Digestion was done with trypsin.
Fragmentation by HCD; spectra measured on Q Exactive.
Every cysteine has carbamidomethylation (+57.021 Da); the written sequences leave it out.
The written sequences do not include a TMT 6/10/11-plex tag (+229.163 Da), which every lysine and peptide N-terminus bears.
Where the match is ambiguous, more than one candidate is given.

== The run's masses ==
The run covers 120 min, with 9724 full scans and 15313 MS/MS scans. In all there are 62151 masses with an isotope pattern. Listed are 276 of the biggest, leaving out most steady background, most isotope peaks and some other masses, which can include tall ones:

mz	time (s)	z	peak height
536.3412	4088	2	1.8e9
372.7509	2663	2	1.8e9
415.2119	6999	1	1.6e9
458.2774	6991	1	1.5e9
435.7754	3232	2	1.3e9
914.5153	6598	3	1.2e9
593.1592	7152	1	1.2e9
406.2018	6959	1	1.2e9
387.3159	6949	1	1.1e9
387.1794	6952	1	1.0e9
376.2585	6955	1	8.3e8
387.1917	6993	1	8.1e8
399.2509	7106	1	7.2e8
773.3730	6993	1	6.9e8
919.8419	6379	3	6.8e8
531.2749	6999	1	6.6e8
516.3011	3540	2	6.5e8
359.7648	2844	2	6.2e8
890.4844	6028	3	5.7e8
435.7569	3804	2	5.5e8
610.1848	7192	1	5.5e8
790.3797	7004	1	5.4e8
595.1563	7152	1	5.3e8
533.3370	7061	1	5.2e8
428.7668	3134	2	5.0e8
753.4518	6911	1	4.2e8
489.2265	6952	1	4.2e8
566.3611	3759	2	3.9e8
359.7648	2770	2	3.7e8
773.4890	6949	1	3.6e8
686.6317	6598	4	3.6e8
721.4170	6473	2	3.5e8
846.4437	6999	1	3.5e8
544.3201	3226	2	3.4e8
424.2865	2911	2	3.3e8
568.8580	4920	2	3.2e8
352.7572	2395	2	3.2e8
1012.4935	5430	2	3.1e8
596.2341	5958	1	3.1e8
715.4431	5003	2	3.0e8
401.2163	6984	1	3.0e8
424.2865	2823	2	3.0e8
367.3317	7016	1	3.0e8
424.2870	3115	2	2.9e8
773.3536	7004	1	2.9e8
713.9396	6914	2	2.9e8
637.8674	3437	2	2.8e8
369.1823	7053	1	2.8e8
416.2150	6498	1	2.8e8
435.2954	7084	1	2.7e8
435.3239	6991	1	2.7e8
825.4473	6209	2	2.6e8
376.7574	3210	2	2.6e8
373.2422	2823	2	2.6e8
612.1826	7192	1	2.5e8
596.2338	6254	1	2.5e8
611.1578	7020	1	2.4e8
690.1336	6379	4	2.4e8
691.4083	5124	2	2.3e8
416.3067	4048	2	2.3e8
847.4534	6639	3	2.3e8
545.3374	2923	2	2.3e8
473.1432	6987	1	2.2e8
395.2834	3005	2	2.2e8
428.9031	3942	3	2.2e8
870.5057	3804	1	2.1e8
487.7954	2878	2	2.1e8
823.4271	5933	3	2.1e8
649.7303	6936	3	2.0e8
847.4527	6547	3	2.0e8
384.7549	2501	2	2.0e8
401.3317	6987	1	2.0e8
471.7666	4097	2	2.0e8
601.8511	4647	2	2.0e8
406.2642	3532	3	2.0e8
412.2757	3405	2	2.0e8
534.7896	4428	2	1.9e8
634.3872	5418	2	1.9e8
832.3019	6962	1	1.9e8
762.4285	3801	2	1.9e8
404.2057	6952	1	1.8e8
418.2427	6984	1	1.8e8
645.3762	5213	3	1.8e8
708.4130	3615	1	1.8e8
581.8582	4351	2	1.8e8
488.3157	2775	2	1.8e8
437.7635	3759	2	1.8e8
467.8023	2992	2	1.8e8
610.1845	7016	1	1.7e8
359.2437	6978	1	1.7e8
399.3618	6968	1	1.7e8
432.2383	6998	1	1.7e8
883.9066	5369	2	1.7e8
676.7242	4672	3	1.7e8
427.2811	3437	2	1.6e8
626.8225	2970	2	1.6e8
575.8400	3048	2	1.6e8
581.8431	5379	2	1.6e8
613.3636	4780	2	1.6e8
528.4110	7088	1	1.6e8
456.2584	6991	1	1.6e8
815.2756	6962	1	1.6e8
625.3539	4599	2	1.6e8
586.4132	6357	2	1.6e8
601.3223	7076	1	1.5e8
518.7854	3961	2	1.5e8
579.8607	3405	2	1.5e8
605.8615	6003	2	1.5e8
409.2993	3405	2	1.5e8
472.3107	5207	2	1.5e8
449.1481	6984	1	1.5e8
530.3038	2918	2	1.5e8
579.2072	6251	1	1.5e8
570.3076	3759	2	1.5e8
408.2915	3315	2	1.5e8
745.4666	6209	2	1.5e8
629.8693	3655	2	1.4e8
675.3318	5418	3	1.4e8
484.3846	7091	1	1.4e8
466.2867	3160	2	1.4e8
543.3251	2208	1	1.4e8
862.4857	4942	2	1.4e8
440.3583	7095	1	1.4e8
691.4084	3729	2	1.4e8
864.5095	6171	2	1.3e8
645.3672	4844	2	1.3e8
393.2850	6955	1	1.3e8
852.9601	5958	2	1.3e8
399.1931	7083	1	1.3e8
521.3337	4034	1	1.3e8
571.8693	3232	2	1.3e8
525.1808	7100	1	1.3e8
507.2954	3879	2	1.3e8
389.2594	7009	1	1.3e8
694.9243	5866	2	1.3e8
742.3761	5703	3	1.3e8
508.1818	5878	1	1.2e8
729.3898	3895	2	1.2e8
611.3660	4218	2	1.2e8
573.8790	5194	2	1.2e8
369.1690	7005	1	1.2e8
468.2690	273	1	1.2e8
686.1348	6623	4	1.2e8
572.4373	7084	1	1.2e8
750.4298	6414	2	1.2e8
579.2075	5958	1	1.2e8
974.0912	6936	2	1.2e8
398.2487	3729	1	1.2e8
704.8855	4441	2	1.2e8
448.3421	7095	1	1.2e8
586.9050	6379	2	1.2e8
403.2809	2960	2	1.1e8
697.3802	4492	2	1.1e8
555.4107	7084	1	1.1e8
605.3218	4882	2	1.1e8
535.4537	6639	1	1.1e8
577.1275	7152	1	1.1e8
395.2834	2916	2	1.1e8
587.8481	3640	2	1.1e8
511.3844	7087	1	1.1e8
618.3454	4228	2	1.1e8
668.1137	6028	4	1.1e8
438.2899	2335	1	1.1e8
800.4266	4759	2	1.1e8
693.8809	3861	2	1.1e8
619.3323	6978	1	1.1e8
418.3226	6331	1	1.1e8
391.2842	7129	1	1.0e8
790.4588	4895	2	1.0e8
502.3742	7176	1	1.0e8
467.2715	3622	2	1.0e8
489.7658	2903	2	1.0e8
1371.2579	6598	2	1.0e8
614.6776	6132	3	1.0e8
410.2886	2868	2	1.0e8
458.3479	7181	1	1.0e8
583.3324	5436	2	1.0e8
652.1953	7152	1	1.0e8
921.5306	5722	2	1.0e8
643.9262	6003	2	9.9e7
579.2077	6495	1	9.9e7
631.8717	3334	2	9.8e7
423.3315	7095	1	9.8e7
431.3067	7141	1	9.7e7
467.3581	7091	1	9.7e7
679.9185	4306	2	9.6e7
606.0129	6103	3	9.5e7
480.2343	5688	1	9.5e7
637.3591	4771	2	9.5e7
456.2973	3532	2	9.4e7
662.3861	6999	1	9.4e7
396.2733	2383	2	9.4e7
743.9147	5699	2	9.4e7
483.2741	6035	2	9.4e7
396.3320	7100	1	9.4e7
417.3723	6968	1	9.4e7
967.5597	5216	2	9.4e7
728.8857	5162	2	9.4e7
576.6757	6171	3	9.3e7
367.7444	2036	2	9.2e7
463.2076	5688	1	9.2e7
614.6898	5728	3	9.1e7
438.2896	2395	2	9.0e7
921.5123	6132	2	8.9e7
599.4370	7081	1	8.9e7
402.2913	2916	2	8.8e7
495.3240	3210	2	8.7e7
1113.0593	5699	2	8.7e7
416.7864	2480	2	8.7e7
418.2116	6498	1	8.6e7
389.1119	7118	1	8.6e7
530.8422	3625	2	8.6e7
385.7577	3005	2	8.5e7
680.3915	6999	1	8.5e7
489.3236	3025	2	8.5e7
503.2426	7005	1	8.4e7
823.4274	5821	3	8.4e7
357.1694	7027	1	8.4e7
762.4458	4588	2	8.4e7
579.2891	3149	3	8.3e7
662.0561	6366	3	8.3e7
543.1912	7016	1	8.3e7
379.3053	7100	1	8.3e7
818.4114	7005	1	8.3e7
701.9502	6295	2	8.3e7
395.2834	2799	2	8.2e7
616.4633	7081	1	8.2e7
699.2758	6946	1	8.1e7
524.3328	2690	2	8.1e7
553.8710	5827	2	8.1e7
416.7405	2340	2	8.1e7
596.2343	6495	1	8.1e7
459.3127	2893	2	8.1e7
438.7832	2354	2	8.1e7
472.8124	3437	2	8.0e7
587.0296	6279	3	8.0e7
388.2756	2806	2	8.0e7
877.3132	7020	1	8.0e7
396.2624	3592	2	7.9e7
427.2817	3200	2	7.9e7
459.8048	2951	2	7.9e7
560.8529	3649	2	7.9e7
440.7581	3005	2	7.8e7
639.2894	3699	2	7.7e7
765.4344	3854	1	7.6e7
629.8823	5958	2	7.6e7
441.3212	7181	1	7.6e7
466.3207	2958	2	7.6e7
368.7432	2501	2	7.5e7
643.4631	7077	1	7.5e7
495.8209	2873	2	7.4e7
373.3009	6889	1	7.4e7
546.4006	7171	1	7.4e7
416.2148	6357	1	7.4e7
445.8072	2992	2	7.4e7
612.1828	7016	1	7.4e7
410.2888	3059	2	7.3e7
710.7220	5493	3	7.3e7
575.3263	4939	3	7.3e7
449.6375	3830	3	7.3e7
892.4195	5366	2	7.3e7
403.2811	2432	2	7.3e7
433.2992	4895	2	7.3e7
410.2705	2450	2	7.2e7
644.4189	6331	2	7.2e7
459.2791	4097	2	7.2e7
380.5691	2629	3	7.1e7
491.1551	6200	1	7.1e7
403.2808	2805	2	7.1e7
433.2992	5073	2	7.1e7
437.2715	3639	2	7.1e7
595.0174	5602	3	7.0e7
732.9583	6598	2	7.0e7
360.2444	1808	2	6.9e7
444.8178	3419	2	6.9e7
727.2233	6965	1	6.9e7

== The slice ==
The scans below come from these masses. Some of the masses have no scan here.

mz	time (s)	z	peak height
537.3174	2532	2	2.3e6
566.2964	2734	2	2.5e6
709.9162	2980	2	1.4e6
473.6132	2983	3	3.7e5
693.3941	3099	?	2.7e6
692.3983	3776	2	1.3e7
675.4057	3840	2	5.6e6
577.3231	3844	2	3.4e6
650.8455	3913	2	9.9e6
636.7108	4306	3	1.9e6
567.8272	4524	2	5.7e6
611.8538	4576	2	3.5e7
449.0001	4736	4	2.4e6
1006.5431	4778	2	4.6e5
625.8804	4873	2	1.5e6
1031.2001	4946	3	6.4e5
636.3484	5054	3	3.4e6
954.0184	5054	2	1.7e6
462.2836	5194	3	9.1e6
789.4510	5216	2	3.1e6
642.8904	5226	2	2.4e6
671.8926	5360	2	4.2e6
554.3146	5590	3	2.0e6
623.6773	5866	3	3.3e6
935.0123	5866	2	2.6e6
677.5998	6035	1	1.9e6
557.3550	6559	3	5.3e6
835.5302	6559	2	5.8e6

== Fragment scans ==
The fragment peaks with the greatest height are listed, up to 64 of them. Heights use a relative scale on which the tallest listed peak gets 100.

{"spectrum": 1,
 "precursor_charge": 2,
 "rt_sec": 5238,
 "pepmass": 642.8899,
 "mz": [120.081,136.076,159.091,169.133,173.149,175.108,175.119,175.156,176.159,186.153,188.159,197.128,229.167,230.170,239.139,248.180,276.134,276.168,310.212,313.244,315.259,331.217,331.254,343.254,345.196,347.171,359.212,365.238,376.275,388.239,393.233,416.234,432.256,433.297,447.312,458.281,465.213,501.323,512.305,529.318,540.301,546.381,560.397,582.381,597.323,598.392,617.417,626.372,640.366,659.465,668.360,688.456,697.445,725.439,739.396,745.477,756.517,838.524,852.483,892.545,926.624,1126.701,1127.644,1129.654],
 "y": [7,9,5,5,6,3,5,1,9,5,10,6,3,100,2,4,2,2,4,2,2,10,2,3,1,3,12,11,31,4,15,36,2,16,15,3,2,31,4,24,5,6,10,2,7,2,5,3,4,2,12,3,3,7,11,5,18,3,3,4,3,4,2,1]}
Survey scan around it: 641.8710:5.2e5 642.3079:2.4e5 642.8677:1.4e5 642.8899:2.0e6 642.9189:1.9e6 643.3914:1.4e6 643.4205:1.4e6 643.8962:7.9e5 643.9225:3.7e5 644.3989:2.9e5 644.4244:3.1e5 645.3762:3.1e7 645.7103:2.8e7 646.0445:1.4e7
Leading candidate: YFGAAIGK [0.99]
Ions assigned:
y1 376.275
y2 433.297
y3 546.381
y4 617.417
y5 688.456
y6 745.477
y7 892.545
b1 393.233
b2 540.301
b3 597.323
b4 668.360
b5 739.396
b6 852.483
a1 365.238
a2 512.305
a4 640.366
int(FGA) 276.134
int(FGAA) 347.171
imm. F 120.081
imm. Y 136.076
intact tag 230.170

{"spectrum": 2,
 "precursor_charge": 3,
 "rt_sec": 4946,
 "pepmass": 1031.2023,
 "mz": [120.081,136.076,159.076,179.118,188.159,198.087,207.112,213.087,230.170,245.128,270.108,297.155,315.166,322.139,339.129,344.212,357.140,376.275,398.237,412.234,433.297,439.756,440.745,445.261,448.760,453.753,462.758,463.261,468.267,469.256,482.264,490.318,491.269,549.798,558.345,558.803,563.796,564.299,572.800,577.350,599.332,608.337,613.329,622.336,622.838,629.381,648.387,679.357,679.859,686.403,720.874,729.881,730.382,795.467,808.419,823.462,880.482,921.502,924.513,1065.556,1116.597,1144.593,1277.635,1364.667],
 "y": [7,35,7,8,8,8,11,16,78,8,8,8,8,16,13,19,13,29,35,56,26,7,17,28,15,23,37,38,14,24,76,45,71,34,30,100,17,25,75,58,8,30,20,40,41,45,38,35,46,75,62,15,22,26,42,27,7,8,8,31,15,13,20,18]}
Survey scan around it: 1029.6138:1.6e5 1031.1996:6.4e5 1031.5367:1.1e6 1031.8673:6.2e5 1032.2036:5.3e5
Leading candidate: NTLAGHSGYLNTVAVSPDGSLCASGGK [0.95]
Ions assigned:
y1 376.275
y2 433.297
y3 490.318
y4 577.350
y5 648.387
y6 808.419
y7 921.502
y9 1065.556
y11 1277.635
y12 1364.667
b1 344.212
b2 445.261
b3 558.345
b4 629.381
b5 686.403
b6 823.462
b6^2 412.234
b10^2 622.336
b11^2 679.357
b12^2 729.881
b10-H2O^2 613.329
b12-H2O^2 720.874
a6 795.467
int(AS) 159.076
int(PD) 213.087
int(PDG) 270.108
int(NTV-H2O) 297.155
int(NTV) 315.166
int(SPDG) 357.140
imm. Y 136.076
intact tag 230.170
b10^2 iso1 622.838
b11^2 iso1 679.859
b12^2 iso1 730.382

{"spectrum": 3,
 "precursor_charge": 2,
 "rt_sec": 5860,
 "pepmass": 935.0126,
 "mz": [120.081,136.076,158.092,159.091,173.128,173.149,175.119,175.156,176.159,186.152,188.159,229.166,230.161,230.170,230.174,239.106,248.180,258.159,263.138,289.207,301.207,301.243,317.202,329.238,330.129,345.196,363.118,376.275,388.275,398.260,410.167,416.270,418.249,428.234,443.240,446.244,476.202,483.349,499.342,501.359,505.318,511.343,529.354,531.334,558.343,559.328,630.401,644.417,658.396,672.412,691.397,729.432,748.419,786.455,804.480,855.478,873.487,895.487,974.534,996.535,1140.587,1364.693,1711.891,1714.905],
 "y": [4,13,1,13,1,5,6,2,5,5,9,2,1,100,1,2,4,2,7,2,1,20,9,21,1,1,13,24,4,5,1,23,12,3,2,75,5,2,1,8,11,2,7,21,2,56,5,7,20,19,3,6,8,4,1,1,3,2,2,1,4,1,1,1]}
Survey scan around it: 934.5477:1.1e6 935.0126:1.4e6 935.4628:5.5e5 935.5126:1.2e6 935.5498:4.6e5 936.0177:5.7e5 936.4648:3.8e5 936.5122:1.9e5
Leading candidate: VSIEAGSTFGWEK [0.99]
Ions assigned:
y1 376.275
y2 505.318
y3 691.397
y4 748.419
y5 895.487
y6 996.535
y8 1140.587
b1 329.238
b2 416.270
b3 529.354
b4 658.396
b5 729.432
b6 786.455
b7 873.487
b8 974.534
b11 1364.693
b2-H2O 398.260
b3-H2O 511.343
b7-H2O 855.478
a1 301.243
a2 388.275
a3 501.359
a4 630.401
imm. F 120.081
imm. W 159.091
intact tag 230.170

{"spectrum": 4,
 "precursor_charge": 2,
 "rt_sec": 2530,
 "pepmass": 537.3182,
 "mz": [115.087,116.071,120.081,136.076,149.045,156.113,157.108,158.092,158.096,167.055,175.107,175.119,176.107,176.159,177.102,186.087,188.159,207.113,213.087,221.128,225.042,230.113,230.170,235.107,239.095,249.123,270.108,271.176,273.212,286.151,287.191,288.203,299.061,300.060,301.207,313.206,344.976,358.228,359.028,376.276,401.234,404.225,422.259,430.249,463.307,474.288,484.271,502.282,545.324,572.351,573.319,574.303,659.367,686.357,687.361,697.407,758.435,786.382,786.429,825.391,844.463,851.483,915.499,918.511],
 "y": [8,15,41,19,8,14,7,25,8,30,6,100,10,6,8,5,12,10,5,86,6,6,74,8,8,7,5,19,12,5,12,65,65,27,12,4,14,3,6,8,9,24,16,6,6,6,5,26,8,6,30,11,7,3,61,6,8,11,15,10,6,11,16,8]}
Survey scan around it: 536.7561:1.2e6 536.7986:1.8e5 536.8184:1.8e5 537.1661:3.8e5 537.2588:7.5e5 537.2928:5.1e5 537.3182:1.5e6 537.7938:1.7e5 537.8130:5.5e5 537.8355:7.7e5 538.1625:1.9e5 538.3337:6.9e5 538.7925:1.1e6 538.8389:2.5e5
Leading candidate: GNTANVIR [0.95]
Ions assigned:
y1 175.119
y2 288.203
y5 572.351
b1 287.191
b2 401.234
b3 502.282
b4 573.319
b5 687.361
b6 786.429
y1-H2O 157.108
y1-NH3 158.092
y2-NH3 271.176
b3-H2O 484.271
a3 474.288
a4 545.324
a5 659.367
a6 758.435
intact tag 230.170

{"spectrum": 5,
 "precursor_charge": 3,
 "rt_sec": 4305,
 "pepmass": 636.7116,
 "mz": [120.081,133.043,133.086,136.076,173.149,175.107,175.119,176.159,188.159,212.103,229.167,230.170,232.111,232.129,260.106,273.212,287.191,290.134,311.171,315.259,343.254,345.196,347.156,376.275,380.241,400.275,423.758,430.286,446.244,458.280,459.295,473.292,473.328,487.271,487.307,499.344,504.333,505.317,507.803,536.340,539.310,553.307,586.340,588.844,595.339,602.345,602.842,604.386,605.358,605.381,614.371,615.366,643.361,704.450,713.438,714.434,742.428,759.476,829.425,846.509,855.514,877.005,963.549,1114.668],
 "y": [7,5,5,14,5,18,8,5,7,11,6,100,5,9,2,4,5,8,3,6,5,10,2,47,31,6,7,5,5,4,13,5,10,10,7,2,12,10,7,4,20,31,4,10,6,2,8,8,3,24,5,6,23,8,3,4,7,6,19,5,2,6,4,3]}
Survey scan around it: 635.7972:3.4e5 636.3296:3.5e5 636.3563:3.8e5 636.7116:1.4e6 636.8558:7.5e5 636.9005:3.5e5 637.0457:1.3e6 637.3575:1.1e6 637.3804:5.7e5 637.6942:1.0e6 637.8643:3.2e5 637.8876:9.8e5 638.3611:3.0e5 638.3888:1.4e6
Leading candidate: GKDSVCVVTQK [0.99]
Ions assigned:
y1 376.275
y2 504.333
y3 605.381
y4 704.450
y6 963.549
b1 287.191
b3 759.476
b3^2 380.241
b4 846.509
b4^2 423.758
b5^2 473.292
b6^2 553.307
b7^2 602.842
y2-NH3 487.307
imm. C(cam) 133.043
intact tag 230.170

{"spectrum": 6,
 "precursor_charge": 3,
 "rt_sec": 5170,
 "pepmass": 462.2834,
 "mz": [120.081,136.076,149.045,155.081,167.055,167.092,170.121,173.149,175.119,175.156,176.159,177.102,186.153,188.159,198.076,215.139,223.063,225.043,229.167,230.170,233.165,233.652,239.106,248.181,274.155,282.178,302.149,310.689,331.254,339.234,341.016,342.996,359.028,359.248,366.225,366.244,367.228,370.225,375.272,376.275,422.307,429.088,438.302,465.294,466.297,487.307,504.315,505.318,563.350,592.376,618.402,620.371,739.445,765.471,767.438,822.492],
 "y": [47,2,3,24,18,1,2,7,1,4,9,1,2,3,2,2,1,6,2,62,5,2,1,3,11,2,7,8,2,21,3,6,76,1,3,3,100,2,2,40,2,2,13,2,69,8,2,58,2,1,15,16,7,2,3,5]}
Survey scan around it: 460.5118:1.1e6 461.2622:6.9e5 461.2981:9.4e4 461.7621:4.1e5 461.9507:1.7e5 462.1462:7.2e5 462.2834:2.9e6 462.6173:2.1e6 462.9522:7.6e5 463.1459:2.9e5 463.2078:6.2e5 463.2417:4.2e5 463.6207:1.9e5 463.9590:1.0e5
Leading candidate: HVPGFIEK [0.99]
Ions assigned:
y1 376.275
y2 505.318
y3 618.402
y4 765.471
y5 822.492
b1 367.228
b2 466.297
b2^2 233.652
b3 563.350
b3^2 282.178
b4 620.371
b4^2 310.689
b5 767.438
y1-NH3 359.248
y2-H2O 487.307
a1 339.234
a2 438.302
a4 592.376
a5 739.445
int(PG) 155.081
int(PGF) 302.149
imm. F 120.081
intact tag 230.170

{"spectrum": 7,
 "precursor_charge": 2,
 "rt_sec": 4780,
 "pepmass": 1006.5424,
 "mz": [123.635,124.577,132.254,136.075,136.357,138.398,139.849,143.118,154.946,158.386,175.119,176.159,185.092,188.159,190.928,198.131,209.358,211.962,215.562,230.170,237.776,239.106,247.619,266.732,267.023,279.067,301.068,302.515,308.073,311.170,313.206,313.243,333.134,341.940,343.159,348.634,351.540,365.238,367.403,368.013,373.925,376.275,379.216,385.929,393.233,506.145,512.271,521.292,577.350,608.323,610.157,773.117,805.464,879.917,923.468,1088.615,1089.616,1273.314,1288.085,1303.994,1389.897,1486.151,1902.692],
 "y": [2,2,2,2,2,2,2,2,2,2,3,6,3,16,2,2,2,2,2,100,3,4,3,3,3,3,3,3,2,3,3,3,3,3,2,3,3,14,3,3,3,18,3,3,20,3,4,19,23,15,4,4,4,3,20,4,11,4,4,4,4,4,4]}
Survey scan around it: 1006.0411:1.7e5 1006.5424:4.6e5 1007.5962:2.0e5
Leading candidate: YQSLSDPSVLDSNK picked at isotope +1 [0.99]
Ions assigned:
y1 376.275
y3 577.350
y5 805.464
y8 1088.615
b1 393.233
b2 521.292
b3 608.323
b6 923.468
a1 365.238
int(PSVLD) 512.271
imm. Y 136.075
intact tag 230.170
y8 iso1 1089.616

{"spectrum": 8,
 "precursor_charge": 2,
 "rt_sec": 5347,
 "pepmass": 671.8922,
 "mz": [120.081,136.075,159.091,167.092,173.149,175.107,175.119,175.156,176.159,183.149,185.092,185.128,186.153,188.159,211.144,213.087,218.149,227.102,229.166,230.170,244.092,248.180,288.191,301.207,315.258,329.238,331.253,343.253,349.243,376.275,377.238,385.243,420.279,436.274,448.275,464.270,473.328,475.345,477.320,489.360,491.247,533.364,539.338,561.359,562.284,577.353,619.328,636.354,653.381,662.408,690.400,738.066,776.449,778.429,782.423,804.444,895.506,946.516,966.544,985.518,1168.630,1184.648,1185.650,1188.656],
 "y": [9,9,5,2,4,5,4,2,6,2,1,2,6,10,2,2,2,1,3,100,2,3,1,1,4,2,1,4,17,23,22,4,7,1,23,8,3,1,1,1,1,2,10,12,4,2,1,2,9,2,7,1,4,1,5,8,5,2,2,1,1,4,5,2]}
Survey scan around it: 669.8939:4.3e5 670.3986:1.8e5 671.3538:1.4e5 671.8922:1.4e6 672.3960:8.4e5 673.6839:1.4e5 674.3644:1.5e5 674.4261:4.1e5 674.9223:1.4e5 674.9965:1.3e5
Leading candidate: FALENYK [0.85]; or something else [0.15]
Ions assigned:
y1 376.275
y2 539.338
y3 653.381
y4 782.423
y5 895.506
y6 966.544
b1 377.238
b2 448.275
b3 561.359
b4 690.400
b5 804.444
y3-NH3 636.354
a1 349.243
a2 420.279
a3 533.364
a4 662.408
a5 776.449
int(AL) 185.128
int(EN) 244.092
imm. F 120.081
imm. Y 136.075
intact tag 230.170

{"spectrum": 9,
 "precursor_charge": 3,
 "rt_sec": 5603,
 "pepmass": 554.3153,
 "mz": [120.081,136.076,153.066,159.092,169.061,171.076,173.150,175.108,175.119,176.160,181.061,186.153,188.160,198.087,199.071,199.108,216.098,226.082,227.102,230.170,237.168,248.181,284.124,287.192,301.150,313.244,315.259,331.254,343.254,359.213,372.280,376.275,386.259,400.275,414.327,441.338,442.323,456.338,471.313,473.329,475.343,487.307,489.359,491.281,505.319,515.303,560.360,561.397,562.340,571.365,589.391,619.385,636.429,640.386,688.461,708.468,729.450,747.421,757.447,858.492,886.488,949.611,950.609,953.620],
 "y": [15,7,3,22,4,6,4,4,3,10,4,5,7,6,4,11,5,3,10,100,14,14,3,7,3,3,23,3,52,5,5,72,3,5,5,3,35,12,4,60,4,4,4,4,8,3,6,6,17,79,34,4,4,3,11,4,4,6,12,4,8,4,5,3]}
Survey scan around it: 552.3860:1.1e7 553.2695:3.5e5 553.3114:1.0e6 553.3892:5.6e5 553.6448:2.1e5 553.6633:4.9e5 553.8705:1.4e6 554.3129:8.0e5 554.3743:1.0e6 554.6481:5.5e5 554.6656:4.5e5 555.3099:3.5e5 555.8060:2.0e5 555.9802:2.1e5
Leading candidate: ILDWENTSPK [0.99]
Ions assigned:
y1 376.275
y2 473.329
y2^2 237.168
y3 560.360
b1 343.254
b2 456.338
b3 571.365
b4 757.447
b5 886.488
a1 315.259
a4 729.450
a5 858.492
int(NT-H2O) 198.087
int(NT) 216.098
imm. W 159.092
intact tag 230.170

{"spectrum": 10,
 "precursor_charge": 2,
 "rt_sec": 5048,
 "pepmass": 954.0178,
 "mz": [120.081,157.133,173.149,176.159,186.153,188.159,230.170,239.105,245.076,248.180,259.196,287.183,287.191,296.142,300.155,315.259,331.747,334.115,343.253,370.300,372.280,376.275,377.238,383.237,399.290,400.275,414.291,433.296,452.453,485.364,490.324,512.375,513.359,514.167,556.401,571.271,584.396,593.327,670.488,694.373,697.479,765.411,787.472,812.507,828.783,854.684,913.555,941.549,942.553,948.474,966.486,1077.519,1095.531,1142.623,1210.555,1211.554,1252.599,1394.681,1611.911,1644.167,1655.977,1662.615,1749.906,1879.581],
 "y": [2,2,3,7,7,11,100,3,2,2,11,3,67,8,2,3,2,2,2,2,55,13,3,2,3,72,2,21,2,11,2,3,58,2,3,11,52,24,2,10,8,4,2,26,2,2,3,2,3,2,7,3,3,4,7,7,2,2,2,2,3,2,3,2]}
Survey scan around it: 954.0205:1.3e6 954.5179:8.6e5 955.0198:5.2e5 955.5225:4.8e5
Leading candidate: GILAIDESNATCGK [0.99]
Ions assigned:
y1 376.275
y2 433.296
y3 593.327
y4 694.373
y5 765.411
y7 966.486
y8 1095.531
y9 1210.555
y11 1394.681
b1 287.191
b2 400.275
b3 513.359
b4 584.396
b5 697.479
b6 812.507
b7 941.549
b9 1142.623
y7-H2O 948.474
y8-H2O 1077.519
a1 259.196
a2 372.280
a3 485.364
a4 556.401
a7 913.555
int(DE) 245.076
int(AID) 300.155
intact tag 230.170
y9 iso1 1211.554

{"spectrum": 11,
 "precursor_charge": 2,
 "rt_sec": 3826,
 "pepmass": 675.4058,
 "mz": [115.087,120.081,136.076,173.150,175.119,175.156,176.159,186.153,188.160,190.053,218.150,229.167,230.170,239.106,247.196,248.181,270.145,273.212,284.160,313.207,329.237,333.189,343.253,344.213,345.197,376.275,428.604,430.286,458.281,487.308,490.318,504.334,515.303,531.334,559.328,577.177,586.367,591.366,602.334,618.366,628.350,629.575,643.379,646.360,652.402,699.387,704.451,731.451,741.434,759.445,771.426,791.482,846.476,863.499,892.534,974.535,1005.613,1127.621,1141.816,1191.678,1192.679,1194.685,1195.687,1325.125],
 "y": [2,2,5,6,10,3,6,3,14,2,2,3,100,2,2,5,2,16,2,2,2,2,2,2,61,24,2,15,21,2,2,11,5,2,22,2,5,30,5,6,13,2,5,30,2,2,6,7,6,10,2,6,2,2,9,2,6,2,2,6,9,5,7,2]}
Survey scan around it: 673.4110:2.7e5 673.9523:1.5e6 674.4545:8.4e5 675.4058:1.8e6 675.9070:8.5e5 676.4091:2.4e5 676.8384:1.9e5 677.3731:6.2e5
Leading candidate: DLTSLSAGK [0.99]
Ions assigned:
y1 376.275
y3 504.334
y4 591.366
y5 704.451
y6 791.482
y7 892.534
y8 1005.613
b1 345.197
b2 458.281
b3 559.328
b4 646.360
b5 759.445
b6 846.476
b8 974.535
y3-NH3 487.308
y5-NH3^2 344.213
b4-H2O 628.350
b5-H2O 741.434
a2 430.286
a3 531.334
a4 618.366
a5 731.451
intact tag 230.170

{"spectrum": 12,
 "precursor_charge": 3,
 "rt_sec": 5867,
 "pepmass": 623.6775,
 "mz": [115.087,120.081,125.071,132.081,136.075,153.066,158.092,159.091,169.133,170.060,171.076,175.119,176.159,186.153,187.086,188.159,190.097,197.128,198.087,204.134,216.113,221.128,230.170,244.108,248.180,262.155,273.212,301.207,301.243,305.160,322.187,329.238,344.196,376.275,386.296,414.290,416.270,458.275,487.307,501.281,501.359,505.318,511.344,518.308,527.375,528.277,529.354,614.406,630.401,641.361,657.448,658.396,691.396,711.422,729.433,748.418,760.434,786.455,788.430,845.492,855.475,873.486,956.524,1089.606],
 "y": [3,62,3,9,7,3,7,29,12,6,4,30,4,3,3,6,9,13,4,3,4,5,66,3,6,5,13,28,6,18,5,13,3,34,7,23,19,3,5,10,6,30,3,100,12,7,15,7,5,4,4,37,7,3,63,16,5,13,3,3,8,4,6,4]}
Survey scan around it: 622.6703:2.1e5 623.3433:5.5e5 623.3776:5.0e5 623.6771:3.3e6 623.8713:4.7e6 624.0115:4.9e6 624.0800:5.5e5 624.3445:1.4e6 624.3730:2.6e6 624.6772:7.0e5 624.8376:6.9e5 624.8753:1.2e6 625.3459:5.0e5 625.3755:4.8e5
Same neutral mass as scan 3, in a different charge state and at about the same time. Shared peaks include that scan's b4, b5, b6, b7, y1, y2, y3 and y4.
Leading candidate: VSIEAGSTFGWEK [0.99]
Ions assigned:
y1 376.275
y2 505.318
y3 691.396
y4 748.418
b1 329.238
b2 416.270
b3 529.354
b4 658.396
b5 729.433
b6 786.455
b7 873.486
y2-H2O 487.307
b3-H2O 511.344
b5-H2O 711.422
b7-H2O 855.475
b8-H2O 956.524
a1 301.243
a3 501.359
a4 630.401
a7 845.492
int(GW-CO) 216.113
int(GW) 244.108
imm. F 120.081
imm. W 159.091
intact tag 230.170

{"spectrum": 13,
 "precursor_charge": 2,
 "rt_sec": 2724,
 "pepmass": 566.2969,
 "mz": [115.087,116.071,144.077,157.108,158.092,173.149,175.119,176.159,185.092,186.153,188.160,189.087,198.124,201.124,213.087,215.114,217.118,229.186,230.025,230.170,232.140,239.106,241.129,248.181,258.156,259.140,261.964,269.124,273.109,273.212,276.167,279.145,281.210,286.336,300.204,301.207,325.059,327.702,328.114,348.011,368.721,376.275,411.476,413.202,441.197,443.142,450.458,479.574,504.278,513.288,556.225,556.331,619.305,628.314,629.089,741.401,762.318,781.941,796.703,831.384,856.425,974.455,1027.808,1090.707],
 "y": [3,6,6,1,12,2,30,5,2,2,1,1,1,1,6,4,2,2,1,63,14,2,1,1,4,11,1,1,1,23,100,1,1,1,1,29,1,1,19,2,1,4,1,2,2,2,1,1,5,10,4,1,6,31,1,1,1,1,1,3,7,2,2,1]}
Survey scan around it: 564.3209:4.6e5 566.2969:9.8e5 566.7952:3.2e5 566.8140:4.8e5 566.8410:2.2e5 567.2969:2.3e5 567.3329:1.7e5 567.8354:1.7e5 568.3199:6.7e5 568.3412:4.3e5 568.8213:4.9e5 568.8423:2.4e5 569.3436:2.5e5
Leading candidate: APDDLDTR [0.99]
Ions assigned:
y1 175.119
y2 276.167
y4 504.278
y5 619.305
y7 831.384
b1 301.207
b3 513.288
b4 628.314
b5 741.401
b6 856.425
y1-H2O 157.108
y1-NH3 158.092
y2-H2O 258.156
y2-NH3 259.140
a1 273.212
int(PD-CO) 185.092
int(PD) 213.087
int(PDD) 328.114
int(PDDL) 441.197
int(PDDLD) 556.225
intact tag 230.170

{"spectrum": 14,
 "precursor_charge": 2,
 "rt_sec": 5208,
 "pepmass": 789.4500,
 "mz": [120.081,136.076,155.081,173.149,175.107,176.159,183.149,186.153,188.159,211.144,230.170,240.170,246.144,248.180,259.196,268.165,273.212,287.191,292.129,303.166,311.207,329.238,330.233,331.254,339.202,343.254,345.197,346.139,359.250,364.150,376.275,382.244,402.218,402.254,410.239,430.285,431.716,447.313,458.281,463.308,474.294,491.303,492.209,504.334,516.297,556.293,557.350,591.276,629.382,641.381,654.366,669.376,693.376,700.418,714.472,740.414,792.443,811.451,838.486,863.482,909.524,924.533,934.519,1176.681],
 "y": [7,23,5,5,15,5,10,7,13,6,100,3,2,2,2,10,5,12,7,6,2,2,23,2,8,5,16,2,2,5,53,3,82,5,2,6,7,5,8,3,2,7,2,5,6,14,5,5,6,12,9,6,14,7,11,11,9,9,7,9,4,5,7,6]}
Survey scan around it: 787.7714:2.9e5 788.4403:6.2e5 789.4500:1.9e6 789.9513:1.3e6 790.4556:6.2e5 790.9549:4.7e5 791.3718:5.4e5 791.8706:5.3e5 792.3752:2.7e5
Leading candidate: GDPGIAALYDK [0.99]
Ions assigned:
y1 376.275
y2 491.303
y3 654.366
y5 838.486
y6 909.524
y9 1176.681
b1 287.191
b2 402.218
b4 556.293
b5 669.376
b6 740.414
b7 811.451
b8 924.533
y1-NH3 359.250
a1 259.196
a5 641.381
int(PGI) 268.165
int(PGIA) 339.202
int(PGIAA) 410.239
imm. Y 136.076
intact tag 230.170

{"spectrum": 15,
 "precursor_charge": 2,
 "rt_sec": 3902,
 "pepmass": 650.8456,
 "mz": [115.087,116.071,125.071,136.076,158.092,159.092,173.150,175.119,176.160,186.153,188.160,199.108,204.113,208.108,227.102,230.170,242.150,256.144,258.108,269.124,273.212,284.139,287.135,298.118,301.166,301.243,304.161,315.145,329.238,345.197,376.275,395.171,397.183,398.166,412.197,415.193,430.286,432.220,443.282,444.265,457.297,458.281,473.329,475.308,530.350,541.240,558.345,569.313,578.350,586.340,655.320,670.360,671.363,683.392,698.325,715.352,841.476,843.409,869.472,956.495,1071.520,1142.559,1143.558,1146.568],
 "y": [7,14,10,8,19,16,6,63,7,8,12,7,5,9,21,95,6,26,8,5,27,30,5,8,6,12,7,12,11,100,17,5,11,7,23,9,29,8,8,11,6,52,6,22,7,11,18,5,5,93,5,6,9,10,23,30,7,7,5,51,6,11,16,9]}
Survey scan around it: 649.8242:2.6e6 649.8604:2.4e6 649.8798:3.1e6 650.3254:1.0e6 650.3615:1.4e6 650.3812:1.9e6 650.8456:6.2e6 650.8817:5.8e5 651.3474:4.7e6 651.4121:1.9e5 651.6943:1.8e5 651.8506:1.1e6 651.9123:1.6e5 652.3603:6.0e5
Leading candidate: DIQPWQER [0.99]
Ions assigned:
y1 175.119
y2 304.161
y3 432.220
y5 715.352
y6 843.409
y7 956.495
b1 345.197
b2 458.281
b3 586.340
b4 683.392
b5 869.472
y1-NH3 158.092
y2-NH3 287.135
y3-NH3 415.193
y5-NH3 698.325
b3-NH3 569.313
a2 430.286
a3 558.345
a5 841.476
int(IQ) 242.150
int(PW-CO) 256.144
int(QE) 258.108
int(PW) 284.139
int(WQ) 315.145
int(QPW) 412.197
int(PWQE) 541.240
imm. W 159.092
intact tag 230.170

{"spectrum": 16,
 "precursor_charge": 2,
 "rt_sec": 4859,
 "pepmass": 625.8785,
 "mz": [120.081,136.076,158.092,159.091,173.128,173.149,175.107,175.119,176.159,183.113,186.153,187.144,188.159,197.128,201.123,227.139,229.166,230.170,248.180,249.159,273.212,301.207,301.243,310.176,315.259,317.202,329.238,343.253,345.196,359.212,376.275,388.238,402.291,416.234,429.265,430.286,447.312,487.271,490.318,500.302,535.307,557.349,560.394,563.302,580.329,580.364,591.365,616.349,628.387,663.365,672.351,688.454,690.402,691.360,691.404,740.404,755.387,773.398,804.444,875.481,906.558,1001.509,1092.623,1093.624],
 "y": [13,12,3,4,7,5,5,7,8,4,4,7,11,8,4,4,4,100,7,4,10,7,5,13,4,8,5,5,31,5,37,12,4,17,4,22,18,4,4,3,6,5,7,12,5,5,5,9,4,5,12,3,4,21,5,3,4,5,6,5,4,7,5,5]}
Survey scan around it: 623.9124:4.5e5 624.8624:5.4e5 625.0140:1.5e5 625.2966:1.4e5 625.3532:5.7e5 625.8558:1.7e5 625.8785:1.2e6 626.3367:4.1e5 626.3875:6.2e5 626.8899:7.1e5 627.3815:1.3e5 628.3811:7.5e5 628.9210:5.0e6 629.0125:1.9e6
Leading candidate: DAFQLAK [0.99]
Ions assigned:
y1 376.275
y2 447.312
y3 560.394
y4 688.454
y6 906.558
b1 345.196
b2 416.234
b3 563.302
b4 691.360
b5 804.444
b6 875.481
y2-NH3 430.286
a1 317.202
a2 388.238
a3 535.307
a4 663.365
imm. F 120.081
intact tag 230.170

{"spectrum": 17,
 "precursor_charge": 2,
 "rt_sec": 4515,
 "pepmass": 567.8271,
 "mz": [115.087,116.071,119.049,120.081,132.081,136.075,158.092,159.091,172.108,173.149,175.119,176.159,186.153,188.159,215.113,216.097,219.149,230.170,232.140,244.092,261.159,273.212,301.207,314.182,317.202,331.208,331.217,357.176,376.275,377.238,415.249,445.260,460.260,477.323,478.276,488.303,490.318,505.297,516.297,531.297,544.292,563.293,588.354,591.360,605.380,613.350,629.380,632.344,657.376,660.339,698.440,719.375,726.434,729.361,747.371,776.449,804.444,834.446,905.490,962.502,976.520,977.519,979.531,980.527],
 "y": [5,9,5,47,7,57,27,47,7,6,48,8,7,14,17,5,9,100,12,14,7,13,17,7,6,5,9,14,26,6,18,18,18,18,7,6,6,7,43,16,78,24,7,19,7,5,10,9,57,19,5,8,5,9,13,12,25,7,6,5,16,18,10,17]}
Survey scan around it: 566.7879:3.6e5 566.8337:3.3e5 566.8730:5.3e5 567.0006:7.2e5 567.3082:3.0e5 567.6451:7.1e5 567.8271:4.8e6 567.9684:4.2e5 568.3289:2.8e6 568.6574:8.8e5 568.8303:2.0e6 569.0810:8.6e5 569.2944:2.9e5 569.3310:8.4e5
Leading candidate: ANELFVGR [0.99]
Ions assigned:
y1 175.119
y2 232.140
y3 331.208
y4 478.276
y5 591.360
y7 834.446
b1 301.207
b2 415.249
b3 544.292
b4 657.376
b5 804.444
y1-NH3 158.092
y2-NH3 215.113
y3-NH3 314.182
a1 273.212
a3 516.297
a4 629.380
a5 776.449
int(NE-CO) 216.097
int(NE) 244.092
int(LF) 261.159
int(NEL) 357.176
imm. F 120.081
intact tag 230.170

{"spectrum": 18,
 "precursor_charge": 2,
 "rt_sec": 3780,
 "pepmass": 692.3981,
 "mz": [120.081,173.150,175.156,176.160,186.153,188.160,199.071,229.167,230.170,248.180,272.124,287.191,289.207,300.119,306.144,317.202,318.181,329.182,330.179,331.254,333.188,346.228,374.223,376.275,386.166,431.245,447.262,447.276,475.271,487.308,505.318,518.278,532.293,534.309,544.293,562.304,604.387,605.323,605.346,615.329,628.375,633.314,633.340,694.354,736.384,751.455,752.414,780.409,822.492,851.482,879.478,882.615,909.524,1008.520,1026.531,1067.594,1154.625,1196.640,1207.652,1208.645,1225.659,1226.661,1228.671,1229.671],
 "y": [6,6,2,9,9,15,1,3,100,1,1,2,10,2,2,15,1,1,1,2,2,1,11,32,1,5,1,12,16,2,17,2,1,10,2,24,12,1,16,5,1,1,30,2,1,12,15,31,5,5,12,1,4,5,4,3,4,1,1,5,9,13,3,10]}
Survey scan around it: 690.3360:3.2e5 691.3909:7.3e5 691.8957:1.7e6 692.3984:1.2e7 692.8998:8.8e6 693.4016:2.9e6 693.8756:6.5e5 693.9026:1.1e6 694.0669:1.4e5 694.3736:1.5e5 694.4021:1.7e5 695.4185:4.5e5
Leading candidate: SGTSAFVEK [0.99]
Ions assigned:
y1 376.275
y2 505.318
y3 604.387
y4 751.455
y5 822.492
y6 909.524
y8 1067.594
b1 317.202
b2 374.223
b3 475.271
b4 562.304
b5 633.340
b6 780.409
b7 879.478
b8 1008.520
y2-H2O 487.308
b4-H2O 544.293
b5-H2O 615.329
a1 289.207
a2 346.228
a3 447.276
a4 534.309
a5 605.346
a6 752.414
a7 851.482
int(SAF) 306.144
int(AFV) 318.181
imm. F 120.081
intact tag 230.170

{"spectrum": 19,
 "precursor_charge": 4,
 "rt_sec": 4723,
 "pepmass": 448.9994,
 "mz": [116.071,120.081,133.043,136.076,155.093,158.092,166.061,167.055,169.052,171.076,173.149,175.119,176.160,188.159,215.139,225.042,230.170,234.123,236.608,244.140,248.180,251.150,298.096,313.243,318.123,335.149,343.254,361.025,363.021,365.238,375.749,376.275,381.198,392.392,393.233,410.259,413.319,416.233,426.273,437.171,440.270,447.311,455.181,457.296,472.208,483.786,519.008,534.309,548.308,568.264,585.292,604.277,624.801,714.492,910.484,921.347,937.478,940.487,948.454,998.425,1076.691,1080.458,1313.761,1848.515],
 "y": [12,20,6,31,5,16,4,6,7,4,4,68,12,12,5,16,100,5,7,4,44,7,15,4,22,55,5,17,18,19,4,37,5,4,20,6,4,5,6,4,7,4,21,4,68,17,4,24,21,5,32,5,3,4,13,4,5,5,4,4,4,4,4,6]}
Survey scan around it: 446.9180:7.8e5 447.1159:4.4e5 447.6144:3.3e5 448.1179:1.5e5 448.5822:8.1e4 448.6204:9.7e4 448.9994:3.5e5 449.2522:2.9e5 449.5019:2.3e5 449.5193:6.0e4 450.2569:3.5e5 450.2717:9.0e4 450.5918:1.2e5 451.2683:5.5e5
Leading candidate: YKESELIHCR [0.99]
Ions assigned:
y1 175.119
y2 335.149
y3 472.208
y3^2 236.608
y4 585.292
b1 393.233
b2^2 375.749
b3^2 440.270
b4^2 483.786
b5^2 548.308
y1-NH3 158.092
y2-NH3 318.123
y3-NH3 455.181
y4-NH3 568.264
a1 365.238
int(IH) 251.150
int(HC) 298.096
imm. C(cam) 133.043
imm. Y 136.076
intact tag 230.170

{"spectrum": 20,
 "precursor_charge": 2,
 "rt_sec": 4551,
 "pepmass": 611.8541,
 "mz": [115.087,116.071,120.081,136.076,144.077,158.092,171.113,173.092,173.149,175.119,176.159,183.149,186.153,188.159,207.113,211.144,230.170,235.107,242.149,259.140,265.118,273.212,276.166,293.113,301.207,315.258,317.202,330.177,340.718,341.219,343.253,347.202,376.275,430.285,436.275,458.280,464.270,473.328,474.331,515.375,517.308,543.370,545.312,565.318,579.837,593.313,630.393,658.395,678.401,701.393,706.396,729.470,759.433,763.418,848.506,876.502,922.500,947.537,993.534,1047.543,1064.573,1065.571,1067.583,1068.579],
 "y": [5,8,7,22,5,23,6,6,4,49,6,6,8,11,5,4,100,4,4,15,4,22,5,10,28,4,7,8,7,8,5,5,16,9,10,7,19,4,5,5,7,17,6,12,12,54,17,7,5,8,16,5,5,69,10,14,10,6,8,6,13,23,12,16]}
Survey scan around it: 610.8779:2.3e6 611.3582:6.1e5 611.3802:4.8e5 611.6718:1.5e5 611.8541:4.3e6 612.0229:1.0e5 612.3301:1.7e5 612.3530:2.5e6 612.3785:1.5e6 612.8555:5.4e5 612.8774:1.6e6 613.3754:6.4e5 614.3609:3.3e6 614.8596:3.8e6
Leading candidate: AYELGLATR [0.99]
Ions assigned:
y1 175.119
y2 276.166
y3 347.202
y5 517.308
y6 630.393
y7 759.433
y8 922.500
b1 301.207
b2 464.270
b3 593.313
b4 706.396
b5 763.418
b6 876.502
b7 947.537
y1-NH3 158.092
y2-NH3 259.140
y3-NH3 330.177
a1 273.212
a2 436.275
a3 565.318
a4 678.401
a6 848.506
int(LG) 171.113
int(AT) 173.092
int(GLA) 242.149
int(YE-CO) 265.118
int(YE) 293.113
imm. Y 136.076
intact tag 230.170

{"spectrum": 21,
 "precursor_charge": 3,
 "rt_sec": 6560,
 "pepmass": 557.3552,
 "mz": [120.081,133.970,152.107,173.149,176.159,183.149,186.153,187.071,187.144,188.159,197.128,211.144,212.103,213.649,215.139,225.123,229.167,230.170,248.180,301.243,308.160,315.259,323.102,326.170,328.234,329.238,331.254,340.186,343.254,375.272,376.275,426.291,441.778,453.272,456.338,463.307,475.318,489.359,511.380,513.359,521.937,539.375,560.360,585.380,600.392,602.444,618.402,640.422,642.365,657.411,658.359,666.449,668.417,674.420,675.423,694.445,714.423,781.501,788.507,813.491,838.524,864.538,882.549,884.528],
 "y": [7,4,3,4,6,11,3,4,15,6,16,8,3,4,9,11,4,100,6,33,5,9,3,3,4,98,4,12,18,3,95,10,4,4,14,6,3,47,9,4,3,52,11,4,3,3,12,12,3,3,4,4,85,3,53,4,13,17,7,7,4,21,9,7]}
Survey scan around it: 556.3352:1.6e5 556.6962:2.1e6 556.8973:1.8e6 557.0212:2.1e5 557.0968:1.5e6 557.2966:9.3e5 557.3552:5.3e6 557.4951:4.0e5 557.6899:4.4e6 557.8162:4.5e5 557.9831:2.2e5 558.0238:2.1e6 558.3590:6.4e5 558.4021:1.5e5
Leading candidate: VPIEITIGELK [0.99]
Ions assigned:
y1 376.275
y2 489.359
y3 618.402
y4 675.423
y5 788.507
b1 329.238
b2 426.291
b3 539.375
b4 668.417
b5 781.501
b6 882.549
y3-H2O 600.392
y4-H2O 657.411
b6-H2O 864.538
a1 301.243
a3 511.380
a4 640.422
int(PI-CO) 183.149
int(GE) 187.071
int(IT-CO) 187.144
int(IT-H2O) 197.128
int(PI) 211.144
int(IT) 215.139
int(PIE) 340.186
int(PIEI) 453.272
intact tag 230.170

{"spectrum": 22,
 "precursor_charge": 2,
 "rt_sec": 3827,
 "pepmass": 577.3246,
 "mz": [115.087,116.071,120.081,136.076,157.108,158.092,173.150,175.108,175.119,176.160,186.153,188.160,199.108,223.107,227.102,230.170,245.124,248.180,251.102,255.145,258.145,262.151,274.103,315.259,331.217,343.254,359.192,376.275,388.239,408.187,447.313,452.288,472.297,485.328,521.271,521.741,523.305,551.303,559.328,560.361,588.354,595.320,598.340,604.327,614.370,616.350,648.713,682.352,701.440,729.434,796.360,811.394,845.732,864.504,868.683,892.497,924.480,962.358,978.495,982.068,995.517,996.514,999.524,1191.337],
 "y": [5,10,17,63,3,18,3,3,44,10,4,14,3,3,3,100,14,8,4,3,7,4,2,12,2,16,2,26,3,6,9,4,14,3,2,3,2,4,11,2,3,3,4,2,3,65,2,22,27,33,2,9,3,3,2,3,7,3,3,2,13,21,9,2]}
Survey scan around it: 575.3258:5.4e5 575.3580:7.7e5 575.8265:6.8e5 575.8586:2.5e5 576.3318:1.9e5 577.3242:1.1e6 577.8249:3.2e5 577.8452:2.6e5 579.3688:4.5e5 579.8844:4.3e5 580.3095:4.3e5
Leading candidate: LESGLYSR [0.99]
Ions assigned:
y1 175.119
y2 262.151
y5 595.320
y6 682.352
y7 811.394
b1 343.254
b2 472.297
b3 559.328
b4 616.350
b5 729.434
b6 892.497
y1-H2O 157.108
y1-NH3 158.092
y2-NH3 245.124
y3-NH3 408.187
y4-NH3 521.271
b4-H2O 598.340
a1 315.259
a4 588.354
a5 701.440
a6 864.504
int(YS-CO) 223.107
int(YS) 251.102
int(SGL) 258.145
int(ESG) 274.103
imm. Y 136.076
intact tag 230.170

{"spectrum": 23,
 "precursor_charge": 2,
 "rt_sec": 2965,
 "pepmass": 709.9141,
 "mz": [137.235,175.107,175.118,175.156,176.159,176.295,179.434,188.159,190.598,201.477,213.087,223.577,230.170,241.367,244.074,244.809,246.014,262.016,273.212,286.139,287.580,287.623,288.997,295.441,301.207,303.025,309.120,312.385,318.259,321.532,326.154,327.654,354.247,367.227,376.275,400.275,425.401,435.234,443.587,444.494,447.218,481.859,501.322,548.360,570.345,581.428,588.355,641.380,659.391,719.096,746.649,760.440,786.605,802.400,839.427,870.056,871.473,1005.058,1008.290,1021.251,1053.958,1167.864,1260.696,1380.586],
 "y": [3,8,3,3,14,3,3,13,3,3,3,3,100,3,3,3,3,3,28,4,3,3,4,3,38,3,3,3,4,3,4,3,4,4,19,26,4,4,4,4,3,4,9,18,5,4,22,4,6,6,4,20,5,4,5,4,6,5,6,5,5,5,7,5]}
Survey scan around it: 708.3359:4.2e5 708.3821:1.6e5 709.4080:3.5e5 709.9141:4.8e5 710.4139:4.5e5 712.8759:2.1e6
Leading candidate: AVTSAPDATK [0.99]
Ions assigned:
y1 376.275
y3 548.360
y5 760.440
b1 301.207
b2 400.275
b3 501.322
b4 588.355
b5 659.391
b7 871.473
b4-H2O 570.345
b5-H2O 641.380
a1 273.212
intact tag 230.170

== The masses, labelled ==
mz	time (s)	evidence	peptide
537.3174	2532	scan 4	GNTANVIR
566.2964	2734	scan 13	APDDLDTR
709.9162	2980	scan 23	AVTSAPDATK
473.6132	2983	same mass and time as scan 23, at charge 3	AVTSAPDATK
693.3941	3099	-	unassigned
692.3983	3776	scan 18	SGTSAFVEK
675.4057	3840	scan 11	DLTSLSAGK
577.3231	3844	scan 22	LESGLYSR
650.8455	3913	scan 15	DIQPWQER
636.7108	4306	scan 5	GKDSVCVVTQK
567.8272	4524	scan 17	ANELFVGR
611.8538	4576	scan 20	AYELGLATR
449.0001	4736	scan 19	YKESELIHCR
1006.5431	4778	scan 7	YQSLSDPSVLDSNK picked at isotope +1
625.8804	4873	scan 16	DAFQLAK
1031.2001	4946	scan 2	NTLAGHSGYLNTVAVSPDGSLCASGGK
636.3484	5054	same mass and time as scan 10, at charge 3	GILAIDESNATCGK
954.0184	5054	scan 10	GILAIDESNATCGK
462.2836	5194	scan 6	HVPGFIEK
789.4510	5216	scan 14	GDPGIAALYDK
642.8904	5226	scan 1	YFGAAIGK
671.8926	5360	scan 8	FALENYK
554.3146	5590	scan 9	ILDWENTSPK
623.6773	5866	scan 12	VSIEAGSTFGWEK
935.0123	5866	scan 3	VSIEAGSTFGWEK
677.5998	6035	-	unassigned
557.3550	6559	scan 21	VPIEITIGELK
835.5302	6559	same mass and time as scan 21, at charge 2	VPIEITIGELK